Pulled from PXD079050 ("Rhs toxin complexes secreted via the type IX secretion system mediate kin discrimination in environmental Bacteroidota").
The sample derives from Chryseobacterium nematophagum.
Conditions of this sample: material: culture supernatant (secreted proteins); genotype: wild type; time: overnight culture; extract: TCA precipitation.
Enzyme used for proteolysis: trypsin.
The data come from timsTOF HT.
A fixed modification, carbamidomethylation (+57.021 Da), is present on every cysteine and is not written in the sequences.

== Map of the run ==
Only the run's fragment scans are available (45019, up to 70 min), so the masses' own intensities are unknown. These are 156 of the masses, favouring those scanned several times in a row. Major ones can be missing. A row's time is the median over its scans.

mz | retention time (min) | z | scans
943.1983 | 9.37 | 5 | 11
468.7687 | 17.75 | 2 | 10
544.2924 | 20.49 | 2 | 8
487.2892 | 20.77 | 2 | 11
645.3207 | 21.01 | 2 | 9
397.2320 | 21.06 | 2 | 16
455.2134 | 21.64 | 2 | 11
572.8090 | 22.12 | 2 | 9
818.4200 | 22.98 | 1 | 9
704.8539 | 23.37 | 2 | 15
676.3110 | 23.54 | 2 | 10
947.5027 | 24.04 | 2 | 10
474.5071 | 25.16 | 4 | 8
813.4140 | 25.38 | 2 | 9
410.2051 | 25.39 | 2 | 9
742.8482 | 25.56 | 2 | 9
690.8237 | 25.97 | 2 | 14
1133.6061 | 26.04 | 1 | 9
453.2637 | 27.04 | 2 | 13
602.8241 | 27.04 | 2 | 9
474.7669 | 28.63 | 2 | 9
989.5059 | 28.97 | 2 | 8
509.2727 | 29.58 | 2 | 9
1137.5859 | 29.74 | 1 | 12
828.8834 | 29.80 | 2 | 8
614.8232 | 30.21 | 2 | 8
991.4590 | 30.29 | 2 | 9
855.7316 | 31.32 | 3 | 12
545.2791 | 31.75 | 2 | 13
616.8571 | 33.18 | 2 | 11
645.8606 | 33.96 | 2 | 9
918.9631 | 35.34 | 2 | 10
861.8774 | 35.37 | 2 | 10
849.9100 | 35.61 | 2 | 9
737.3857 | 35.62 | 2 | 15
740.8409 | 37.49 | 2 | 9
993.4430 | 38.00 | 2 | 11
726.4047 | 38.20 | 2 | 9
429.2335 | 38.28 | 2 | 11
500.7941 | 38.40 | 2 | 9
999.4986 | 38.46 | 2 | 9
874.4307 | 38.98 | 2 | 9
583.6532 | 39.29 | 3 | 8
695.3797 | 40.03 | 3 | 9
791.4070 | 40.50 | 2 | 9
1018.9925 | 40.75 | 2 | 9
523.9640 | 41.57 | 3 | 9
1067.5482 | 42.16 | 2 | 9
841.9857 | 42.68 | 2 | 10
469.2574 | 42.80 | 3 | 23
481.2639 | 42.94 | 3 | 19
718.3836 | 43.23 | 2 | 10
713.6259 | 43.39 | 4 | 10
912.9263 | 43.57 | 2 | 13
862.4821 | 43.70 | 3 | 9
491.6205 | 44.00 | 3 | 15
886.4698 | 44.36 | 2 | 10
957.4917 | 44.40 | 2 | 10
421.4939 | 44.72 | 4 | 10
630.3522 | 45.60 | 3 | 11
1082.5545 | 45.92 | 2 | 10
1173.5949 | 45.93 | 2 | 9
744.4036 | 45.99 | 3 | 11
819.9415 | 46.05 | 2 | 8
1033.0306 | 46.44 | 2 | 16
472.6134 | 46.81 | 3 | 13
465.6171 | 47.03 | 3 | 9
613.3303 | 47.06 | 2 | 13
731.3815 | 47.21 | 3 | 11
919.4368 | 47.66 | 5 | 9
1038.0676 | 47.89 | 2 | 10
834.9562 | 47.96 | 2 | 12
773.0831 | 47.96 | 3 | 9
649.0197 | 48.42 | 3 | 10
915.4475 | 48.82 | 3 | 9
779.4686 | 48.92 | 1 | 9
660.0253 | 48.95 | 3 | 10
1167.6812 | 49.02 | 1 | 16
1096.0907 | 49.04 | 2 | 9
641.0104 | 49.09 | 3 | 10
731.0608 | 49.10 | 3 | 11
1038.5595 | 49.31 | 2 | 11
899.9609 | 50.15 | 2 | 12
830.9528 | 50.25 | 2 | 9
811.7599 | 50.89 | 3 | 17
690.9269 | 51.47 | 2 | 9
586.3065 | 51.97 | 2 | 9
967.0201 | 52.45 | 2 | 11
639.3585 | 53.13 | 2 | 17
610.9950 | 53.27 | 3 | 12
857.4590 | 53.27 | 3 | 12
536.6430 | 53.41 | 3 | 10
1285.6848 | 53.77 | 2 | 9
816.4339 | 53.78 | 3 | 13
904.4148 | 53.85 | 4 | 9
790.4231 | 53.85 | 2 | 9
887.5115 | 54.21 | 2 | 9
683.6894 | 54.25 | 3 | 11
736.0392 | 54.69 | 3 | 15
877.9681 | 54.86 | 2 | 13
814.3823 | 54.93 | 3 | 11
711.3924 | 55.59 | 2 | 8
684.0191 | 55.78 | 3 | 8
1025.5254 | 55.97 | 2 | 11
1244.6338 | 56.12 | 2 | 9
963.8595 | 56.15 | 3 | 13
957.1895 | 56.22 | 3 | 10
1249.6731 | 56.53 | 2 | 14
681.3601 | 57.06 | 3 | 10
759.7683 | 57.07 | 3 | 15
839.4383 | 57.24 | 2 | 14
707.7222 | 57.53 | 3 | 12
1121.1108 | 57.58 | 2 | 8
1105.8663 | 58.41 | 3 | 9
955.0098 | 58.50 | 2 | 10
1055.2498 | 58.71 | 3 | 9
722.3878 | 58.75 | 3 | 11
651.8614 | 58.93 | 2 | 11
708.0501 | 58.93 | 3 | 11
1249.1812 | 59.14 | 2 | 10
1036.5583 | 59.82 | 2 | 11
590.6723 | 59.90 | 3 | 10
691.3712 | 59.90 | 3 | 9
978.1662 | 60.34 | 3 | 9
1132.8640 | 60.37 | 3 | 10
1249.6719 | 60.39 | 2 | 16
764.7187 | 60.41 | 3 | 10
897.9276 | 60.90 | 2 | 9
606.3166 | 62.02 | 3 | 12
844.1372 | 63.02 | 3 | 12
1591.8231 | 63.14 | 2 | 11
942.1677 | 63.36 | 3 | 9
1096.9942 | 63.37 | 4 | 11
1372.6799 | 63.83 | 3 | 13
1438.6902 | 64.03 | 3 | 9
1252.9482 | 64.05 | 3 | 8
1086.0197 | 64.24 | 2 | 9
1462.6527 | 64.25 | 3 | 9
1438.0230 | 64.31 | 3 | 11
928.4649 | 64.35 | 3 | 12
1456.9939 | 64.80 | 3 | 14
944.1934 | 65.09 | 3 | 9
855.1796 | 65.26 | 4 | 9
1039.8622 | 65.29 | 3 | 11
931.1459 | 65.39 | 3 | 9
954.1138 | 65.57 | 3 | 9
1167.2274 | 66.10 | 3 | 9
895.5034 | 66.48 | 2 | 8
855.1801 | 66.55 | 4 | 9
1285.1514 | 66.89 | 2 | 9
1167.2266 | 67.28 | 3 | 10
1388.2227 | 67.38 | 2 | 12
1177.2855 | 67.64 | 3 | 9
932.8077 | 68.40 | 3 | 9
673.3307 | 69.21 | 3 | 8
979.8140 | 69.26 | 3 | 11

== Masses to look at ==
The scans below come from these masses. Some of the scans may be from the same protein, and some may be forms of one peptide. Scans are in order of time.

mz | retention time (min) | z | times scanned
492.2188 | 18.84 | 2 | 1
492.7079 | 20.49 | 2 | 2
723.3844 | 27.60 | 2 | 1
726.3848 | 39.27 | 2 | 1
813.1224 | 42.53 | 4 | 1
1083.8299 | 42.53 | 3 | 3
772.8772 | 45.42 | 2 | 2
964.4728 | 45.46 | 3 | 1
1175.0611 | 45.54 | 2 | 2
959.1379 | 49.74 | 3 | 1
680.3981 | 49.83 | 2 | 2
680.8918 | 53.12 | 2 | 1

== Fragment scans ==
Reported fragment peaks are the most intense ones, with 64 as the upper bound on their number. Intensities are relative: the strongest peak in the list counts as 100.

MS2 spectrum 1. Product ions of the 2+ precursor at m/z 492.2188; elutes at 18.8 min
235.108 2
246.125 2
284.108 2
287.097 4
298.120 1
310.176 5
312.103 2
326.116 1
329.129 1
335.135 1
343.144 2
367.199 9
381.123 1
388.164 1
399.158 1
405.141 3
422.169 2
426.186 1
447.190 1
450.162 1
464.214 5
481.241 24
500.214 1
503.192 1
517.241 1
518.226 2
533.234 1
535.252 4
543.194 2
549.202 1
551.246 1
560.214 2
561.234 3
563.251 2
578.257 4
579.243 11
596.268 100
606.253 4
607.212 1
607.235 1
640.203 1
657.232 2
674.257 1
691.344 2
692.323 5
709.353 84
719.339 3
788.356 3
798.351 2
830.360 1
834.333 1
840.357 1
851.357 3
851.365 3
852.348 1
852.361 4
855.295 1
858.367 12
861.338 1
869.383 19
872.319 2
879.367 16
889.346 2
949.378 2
Matches:
- NCIDNGYK | 0.99
From: Streptolysin O (D1632_04105, A0A3M7LGB3)
Annotated peaks: y5 (596.268) | y6 (709.353) | y4 (481.241) | y7 (869.383) | y5-NH3 (579.243) | y3 (367.199) | y4-NH3 (464.214) | y6-NH3 (692.323) | y2 (310.176) | y7-NH3 (852.361) | y5-H2O (578.257) | int(DNG) (287.097) | y7-H2O (851.365) | y6-H2O (691.344) | b6-NH3 (657.232) | b3 (388.164) | b4 (503.192) | int(NGY) (335.135) | b6 (674.257) | y7-H2O(2+) (426.186) | int(DNGY) (450.162)

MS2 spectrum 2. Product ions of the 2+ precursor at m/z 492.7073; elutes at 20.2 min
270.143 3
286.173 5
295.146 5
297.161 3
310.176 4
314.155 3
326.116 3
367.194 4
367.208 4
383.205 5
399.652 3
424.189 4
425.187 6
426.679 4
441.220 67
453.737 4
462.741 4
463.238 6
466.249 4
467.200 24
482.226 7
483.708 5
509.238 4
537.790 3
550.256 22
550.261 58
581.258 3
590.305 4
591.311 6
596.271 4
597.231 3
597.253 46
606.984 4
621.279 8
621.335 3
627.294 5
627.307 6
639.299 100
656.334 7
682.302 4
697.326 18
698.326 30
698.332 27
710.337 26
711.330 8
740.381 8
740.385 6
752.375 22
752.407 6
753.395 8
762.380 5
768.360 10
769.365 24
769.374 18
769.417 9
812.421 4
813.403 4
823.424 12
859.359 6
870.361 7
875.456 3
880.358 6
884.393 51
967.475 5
Compared with scan 1, the neutral mass is about 0.98 Da heavier. Shared peaks include scan 1's y2 and y3. Shifted by that mass: that scan's y4 to 482.226, y5 to 597.253, y6 to 710.337, y7 to 870.361.
Matches:
- NCIDN(+0.98)GYK | 0.90
From: Streptolysin O (D1632_04105, A0A3M7LGB3)
Annotated peaks: y5 (597.253) | y6 (710.337) | y4 (482.226) | y7 (870.361) | parent-H2O(2+) (483.708) | y2 (310.176) | y3 (367.194) | y7-H2O(2+) (426.679)

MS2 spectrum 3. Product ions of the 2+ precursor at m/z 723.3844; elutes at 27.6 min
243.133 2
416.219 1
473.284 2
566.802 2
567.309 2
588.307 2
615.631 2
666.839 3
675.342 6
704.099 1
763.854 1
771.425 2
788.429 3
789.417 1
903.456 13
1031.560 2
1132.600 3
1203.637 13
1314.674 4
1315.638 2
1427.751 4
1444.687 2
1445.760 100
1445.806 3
Matches:
- LEATKDISN(+0.98)NALR | 0.95
From: Streptolysin O (D1632_04105, A0A3M7LGB3)
Annotated peaks: parent (1445.760) | y8 (903.456) | y11 (1203.637) | y6 (675.342) | y12-H2O (1314.674) | y10 (1132.600) | y7 (788.429) | y12(2+) (666.839) | y4 (473.284) | y9 (1031.560) | y12-NH3 (1315.638) | y10(2+) iso1 (567.309) | b2 (243.133) | b7 (771.425) | y10(2+) (566.802) | y5 (588.307)

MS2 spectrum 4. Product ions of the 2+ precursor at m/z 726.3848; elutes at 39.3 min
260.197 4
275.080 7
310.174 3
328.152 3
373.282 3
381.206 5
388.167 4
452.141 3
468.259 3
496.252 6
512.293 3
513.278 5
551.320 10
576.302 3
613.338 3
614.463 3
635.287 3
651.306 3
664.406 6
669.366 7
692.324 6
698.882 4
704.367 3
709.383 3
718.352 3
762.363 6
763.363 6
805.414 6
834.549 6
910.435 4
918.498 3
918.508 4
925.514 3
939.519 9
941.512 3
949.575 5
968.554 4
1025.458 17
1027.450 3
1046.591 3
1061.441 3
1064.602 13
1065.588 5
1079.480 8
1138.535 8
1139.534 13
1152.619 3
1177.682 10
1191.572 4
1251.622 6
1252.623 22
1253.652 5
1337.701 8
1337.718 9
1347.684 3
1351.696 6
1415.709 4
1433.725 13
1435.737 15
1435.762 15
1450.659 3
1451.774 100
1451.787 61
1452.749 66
Compared with scan 2, this peptide measures about 467.36 Da heavier. Moved by the same mass: that scan's y3 to 834.549 (y7 here), y4 to 949.575 (y8 here), y5 to 1064.602 (y9 here), y6 to 1177.682 (y10 here), y7 to 1337.718 (y11 here).
Matches:
- NCIDN(+0.98)GYKLILK | 0.90
From: Streptolysin O (D1632_04105, A0A3M7LGB3)
Annotated peaks: y9 (1064.602) | y10 (1177.682) | y11 (1337.718) | b9 (1079.480) | b2 (275.080) | y11(2+) (669.366) | y7 (834.549) | y8 (949.575) | y2 (260.197) | b3 (388.167) | y9-H2O (1046.591) | y5 (614.463) | y3 (373.282)

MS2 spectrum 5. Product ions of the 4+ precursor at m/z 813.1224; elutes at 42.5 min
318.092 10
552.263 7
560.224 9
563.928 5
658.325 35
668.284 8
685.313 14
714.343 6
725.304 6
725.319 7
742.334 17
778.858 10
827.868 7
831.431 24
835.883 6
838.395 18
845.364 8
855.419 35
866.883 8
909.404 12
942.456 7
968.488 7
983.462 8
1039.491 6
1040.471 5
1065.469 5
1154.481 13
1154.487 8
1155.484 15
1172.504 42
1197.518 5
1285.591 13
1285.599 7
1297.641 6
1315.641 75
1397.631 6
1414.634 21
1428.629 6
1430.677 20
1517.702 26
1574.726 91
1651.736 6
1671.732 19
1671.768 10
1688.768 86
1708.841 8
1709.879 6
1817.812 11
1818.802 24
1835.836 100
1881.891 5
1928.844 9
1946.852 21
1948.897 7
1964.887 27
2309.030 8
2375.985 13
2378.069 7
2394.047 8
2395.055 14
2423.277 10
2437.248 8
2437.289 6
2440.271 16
Matches:
- IDLNNDGISDDLEFNGSDPSYHPSISYHK | 0.99
From: Streptolysin O (D1632_04105, A0A3M7LGB3)
Annotated peaks: y16 (1835.836) | y14 (1574.726) | y15 (1688.768) | y11 (1315.641) | b11 (1172.504) | y11(2+) (658.325) | b8 (855.419) | y17 (1964.887) | y13 (1517.702) | y16-NH3 (1818.802) | y7 (831.431) | y17-H2O (1946.852) | b13 (1414.634) | y12 (1430.677) | y15-NH3 (1671.732) | b8-NH3 (838.395) | b7 (742.334) | b11-NH3 (1155.484) | b6 (685.313) | y21 (2395.055) | b12 (1285.591) | y16-H2O(2+) (909.404) | y16-H2O (1817.812) | y14-H2O(2+) (778.858) | int(SDD) (318.092) | b11-H2O (1154.487) | b6-NH3 (668.284) | b9 (942.456) | y8 (968.488) | b7-NH3 (725.304) | y18(2+) (1039.491) | y25(2+) (1397.631) | a7 (714.343) | y15-H2O(2+) (835.883) | y11-H2O (1297.641) | b10-NH3 (1040.471)

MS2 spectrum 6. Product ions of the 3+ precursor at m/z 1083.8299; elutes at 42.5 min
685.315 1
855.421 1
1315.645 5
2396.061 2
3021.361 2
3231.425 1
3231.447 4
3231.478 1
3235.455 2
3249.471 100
Same neutral mass as scan 5, at another charge and at about the same time. Recurring here: that scan's b6, b8 and y11.
Matches:
- IDLNNDGISDDLEFNGSDPSYHPSISYHK | 0.60
From: Streptolysin O (D1632_04105, A0A3M7LGB3), if the peptide is right
Annotated peaks: parent (3249.471) | y11 (1315.645) | y27 (3021.361) | b6 (685.315) | b8 (855.421)

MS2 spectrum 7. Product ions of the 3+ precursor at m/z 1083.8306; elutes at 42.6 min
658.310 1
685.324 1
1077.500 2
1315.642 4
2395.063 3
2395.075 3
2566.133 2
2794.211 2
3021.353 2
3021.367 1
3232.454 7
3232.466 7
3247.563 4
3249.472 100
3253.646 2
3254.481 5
Same neutral mass as scan 5, at another charge and at about the same time. Recurring here: scan 5's b6, y11 and y21.
Matches:
- IDLNNDGISDDLEFNGSDPSYHPSISYHK | 0.60
From: Streptolysin O (D1632_04105, A0A3M7LGB3), if the peptide is right
Annotated peaks: parent (3249.472) | y11 (1315.642) | y21 (2395.063) | y27 (3021.353) | y25 (2794.211) | b6 (685.324)

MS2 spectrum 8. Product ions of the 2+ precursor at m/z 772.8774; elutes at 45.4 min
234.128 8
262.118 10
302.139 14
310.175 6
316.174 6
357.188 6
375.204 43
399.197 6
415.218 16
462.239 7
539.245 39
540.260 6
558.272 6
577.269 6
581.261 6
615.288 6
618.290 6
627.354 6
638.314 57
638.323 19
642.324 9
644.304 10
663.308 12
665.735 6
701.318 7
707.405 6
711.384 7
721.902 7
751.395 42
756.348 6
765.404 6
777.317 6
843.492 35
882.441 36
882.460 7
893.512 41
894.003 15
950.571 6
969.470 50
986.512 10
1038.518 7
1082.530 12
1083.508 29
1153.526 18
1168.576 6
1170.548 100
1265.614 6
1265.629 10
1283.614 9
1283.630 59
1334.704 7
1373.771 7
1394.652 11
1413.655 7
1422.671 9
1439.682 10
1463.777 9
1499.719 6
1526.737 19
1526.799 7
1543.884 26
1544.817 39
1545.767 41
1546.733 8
Matches:
- NFLSNSMLVNN(+0.98)YK | 0.70
- NFLSNSMLVN(+0.98)NYK | 0.30
From: Streptolysin O (D1632_04105, A0A3M7LGB3)
Annotated peaks for the leading candidate: y10 (1170.548) | y11 (1283.630) | y5 (638.314) | y8 (969.470) | b3 (375.204) | y6 (751.395) | y4 (539.245) | y7 (882.441) | y9 (1083.508) | y10-NH3 (1153.526) | b6 (663.308) | b2 (262.118) | y11(2+) (642.324) | a2 (234.128) | b4 (462.239) | y12-NH3 (1413.655) | b7-NH3 (777.317) | y2 (310.175) | y10-NH3(2+) (577.269) | b3-H2O (357.188) | y11-H2O (1265.614) | b5-H2O (558.272)

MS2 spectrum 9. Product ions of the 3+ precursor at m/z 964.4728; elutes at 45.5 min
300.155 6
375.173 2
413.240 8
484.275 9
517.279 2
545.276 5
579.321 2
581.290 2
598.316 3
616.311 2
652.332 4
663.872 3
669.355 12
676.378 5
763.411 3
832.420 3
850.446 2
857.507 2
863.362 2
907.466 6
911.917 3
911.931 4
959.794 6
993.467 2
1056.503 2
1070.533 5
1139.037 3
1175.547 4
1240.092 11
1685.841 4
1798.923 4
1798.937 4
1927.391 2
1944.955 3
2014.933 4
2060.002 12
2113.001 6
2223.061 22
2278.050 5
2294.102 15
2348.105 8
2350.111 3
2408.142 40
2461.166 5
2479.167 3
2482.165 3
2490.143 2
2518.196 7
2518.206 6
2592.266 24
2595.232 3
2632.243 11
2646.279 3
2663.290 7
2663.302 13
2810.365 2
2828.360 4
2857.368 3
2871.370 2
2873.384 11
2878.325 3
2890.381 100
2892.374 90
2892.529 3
Matches:
- DLALANAYNM(+15.99)IDEDGINGGAPAKLEATK | 0.90
From: Streptolysin O (D1632_04105, A0A3M7LGB3)
Annotated peaks: y23 (2408.142) | y25 (2592.266) | y21 (2223.061) | y22 (2294.102) | y26 (2663.302) | b7 (669.355) | y20 (2060.002) | y24(2+) (1240.092) | b5 (484.275) | b4 (413.240) | b3 (300.155) | y24-H2O (2461.166) | y18 (1798.923) | b7-NH3 (652.332) | y17 (1685.841) | y24 (2479.167) | y26-NH3 (2646.279) | y22-NH3(2+) (1139.037) | y14(2+) (663.872) | b8 (832.420) | b6 (598.316) | b6-NH3 (581.290) | y8 (857.507)
Likely interfering peptide: M(+15.99)LNGLAYVSYHTNDNLYGSSPYGALR (3+), giving b5 (545.276) | y5 (579.321) | b6 (616.311) | y6 (676.378) | y7 (763.411) | y8 (850.446) | y9 (907.466) | y10 (1070.533) | y18 (2014.933) | y21 (2348.105) | y23 (2518.196) | y24 (2632.243)

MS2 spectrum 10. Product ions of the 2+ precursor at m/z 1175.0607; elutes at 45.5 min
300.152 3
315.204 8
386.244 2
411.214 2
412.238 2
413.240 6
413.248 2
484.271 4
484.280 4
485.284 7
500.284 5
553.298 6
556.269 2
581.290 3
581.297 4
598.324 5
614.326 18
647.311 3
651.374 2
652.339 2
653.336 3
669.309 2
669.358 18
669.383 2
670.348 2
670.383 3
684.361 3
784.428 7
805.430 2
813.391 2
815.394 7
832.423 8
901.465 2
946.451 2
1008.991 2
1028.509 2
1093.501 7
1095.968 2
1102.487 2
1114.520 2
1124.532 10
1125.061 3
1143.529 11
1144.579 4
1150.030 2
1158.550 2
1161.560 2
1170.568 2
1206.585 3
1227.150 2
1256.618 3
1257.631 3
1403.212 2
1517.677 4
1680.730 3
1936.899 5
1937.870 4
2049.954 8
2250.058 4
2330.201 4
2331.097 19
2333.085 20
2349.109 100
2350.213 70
Against scan 9, this peptide measures about 542.29 Da lighter. Recurring here: scan 9's b3, b4, b5, b6, b7 and b8. Moved by the same mass: that scan's y17 to 1143.529 (y12 here), y18 to 1256.618 (y13 here), y24 to 1936.899 (y19 here), y25 to 2049.954 (y20 here).
Matches:
- DLALANAYNM(+15.99)IDEDGINGGAPAK | 0.99
From: Streptolysin O (D1632_04105, A0A3M7LGB3)
Annotated peaks: parent (2349.109) | b7 (669.358) | y7 (614.326) | y12 (1143.529) | y3 (315.204) | y20 (2049.954) | b8 (832.423) | b8-NH3 (815.394) | b10 (1093.501) | y9 (784.428) | b4 (413.240) | y19 (1936.899) | b6 (598.324) | y6 (500.284) | b5 (484.280) | y15 (1517.677) | y13 iso1 (1257.631) | b11 (1206.585) | b6-NH3 (581.290) | y16 (1680.730) | y13 (1256.618) | b3 (300.152) | b7-NH3 (652.339) | y4 (386.244) | y11 (1028.509) | b9 (946.451)

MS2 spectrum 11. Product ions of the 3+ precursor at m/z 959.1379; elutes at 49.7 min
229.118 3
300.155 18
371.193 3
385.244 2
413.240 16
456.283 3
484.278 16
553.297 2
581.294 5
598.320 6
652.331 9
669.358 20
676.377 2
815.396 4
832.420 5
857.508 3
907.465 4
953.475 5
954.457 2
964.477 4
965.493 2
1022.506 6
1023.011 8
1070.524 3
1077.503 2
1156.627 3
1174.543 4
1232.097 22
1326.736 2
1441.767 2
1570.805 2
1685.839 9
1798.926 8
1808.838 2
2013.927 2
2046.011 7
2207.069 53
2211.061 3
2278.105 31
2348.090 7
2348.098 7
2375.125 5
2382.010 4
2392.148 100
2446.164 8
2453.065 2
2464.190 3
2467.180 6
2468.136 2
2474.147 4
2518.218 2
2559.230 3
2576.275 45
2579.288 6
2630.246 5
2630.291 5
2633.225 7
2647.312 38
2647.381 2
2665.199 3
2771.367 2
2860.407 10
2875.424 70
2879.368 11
Against scan 9, this peptide measures about 16.00 Da lighter. Recurring here: that scan's b4, b5, b6, b7, b8, y8, y17 and y18. Moved by the same mass, divided by the ion's charge: scan 9's y21 to 2207.069, y22 to 2278.105, y23 to 2392.148, y24(2+) to 1232.097, y25 to 2576.275.
Matches:
- DLALANAYNMIDEDGINGGAPAKLEATK | 0.99
From: Streptolysin O (D1632_04105, A0A3M7LGB3)
Annotated peaks: y23 (2392.148) | parent (2875.424) | y21 (2207.069) | y25 (2576.275) | y26 (2647.312) | y22 (2278.105) | y24(2+) (1232.097) | b7 (669.358) | b3 (300.155) | b4 (413.240) | b5 (484.278) | y17 (1685.839) | b7-NH3 (652.331) | y24-NH3 (2446.164) | y18 (1798.926) | y20(2+) iso1 (1023.011) | b6 (598.320) | y20(2+) (1022.506) | y26-NH3 (2630.291) | b8 (832.420) | b6-NH3 (581.294) | y23-NH3 (2375.125) | parent-NH3(3+) (953.475) | b8-NH3 (815.396) | a5 (456.283) | y8 (857.508) | y25-NH3 (2559.230) | y12 (1156.627) | b2 (229.118) | b10 (1077.503) | y19(2+) (965.493) | y15 (1441.767) | a4 (385.244) | y16 (1570.805) | y14 (1326.736)
Likely interfering peptide: MLNGLAYVSYHTNDNLYGSSPYGALR (3+), giving y6 (676.377) | y9 (907.465) | y10 (1070.524) | y21 (2348.098) | y23 (2518.218)

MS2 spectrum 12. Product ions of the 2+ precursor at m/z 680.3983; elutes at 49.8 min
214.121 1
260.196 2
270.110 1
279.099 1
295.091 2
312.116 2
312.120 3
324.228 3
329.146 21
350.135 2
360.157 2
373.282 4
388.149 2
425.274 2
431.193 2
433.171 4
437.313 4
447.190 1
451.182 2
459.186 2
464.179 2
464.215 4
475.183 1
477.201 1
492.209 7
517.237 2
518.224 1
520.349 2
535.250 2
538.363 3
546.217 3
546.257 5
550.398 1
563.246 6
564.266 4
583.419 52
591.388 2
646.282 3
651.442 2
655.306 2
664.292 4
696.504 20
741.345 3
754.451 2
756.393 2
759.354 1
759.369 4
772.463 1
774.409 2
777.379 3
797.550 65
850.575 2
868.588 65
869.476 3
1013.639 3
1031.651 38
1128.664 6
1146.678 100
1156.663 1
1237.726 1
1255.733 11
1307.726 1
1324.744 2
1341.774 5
Matches:
- NVDYATLPIIIK | 0.99
From: Streptolysin O (D1632_04105, A0A3M7LGB3)
Annotated peaks: y10 (1146.678) | y8 (868.588) | y7 (797.550) | y5 (583.419) | y9 (1031.651) | b3 (329.146) | y6 (696.504) | b4 (492.209) | y10-H2O (1128.664) | b5 (563.246) | int(LPII) (437.313) | b7-H2O (759.369) | y3 (373.282) | b6 (664.292) | a4 (464.215) | b5-NH3 (546.217) | b6-H2O (646.282) | b3-NH3 (312.120) | int(LPI) (324.228) | y9-H2O (1013.639) | b7 (777.379) | int(DYAT) (451.182) | a5 (535.250) | y8-H2O (850.575) | int(DYA) (350.135) | int(TLPI) (425.274) | y2 (260.196) | int(DY) (279.099) | b2 (214.121) | b4-NH3 (475.183)

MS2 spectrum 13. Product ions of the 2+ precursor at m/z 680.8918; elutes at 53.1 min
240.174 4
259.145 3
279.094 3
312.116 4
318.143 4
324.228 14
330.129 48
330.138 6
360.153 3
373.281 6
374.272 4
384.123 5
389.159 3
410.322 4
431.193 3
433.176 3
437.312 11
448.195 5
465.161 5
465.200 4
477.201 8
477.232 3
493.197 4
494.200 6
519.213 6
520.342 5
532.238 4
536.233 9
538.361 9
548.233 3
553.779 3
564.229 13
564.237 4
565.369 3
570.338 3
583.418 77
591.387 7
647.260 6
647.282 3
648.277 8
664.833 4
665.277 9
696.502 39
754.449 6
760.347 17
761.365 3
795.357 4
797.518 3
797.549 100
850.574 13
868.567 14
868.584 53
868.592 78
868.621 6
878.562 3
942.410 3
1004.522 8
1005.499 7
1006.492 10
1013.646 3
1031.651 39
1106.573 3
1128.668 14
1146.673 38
Compared with scan 12, this peptide measures about 0.99 Da heavier. Recurring here: scan 12's y3, y5, y6, y7, y8, y9 and y10. Shifted by that mass: scan 12's b3 to 330.129, b4 to 493.197, b5 to 564.229, b6 to 665.277.
Matches:
- N(+0.98)VDYATLPIIIK | 0.98
From: Streptolysin O (D1632_04105, A0A3M7LGB3)
Annotated peaks: y7 (797.549) | y5 (583.418) | y8 (868.584) | b3 (330.129) | y9 (1031.651) | y6 (696.502) | y10 (1146.673) | b7-H2O (760.347) | int(LPI) (324.228) | y10-H2O (1128.668) | y8-H2O (850.574) | b5 (564.229) | int(LPII) (437.312) | a5 (536.233) | b6 (665.277) | y3 (373.281) | b6-H2O (647.260) | b4 (493.197) | b3-H2O (312.116) | a4 (465.200) | y9-H2O (1013.646)

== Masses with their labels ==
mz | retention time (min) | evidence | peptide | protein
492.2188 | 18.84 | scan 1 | NCIDNGYK | Streptolysin O (A0A3M7LGB3)
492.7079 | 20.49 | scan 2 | NCIDN(+0.98)GYK | Streptolysin O (A0A3M7LGB3)
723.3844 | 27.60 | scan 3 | LEATKDISN(+0.98)NALR | Streptolysin O (A0A3M7LGB3)
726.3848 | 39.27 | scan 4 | NCIDN(+0.98)GYKLILK | Streptolysin O (A0A3M7LGB3)
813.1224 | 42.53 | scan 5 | IDLNNDGISDDLEFNGSDPSYHPSISYHK | Streptolysin O (A0A3M7LGB3)
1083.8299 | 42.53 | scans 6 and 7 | IDLNNDGISDDLEFNGSDPSYHPSISYHK (uncertain) | Streptolysin O (A0A3M7LGB3), if the peptide is right
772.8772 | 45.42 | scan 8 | NFLSNSMLVNN(+0.98)YK (site uncertain) | Streptolysin O (A0A3M7LGB3)
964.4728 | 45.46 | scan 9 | DLALANAYNM(+15.99)IDEDGINGGAPAKLEATK | Streptolysin O (A0A3M7LGB3)
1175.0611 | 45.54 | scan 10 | DLALANAYNM(+15.99)IDEDGINGGAPAK | Streptolysin O (A0A3M7LGB3)
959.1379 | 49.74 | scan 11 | DLALANAYNMIDEDGINGGAPAKLEATK | Streptolysin O (A0A3M7LGB3)
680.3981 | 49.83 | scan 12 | NVDYATLPIIIK | Streptolysin O (A0A3M7LGB3)
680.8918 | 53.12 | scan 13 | N(+0.98)VDYATLPIIIK | Streptolysin O (A0A3M7LGB3)

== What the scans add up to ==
- Scans 1, 2, 3, 4, 5, 8, 9, 10, 11, 12 and 13: 8 peptides of Streptolysin O (D1632_04105, A0A3M7LGB3). These scans cover residues 386-409 and 448-525 of its 531 residues. Scans 6 and 7 may belong here too.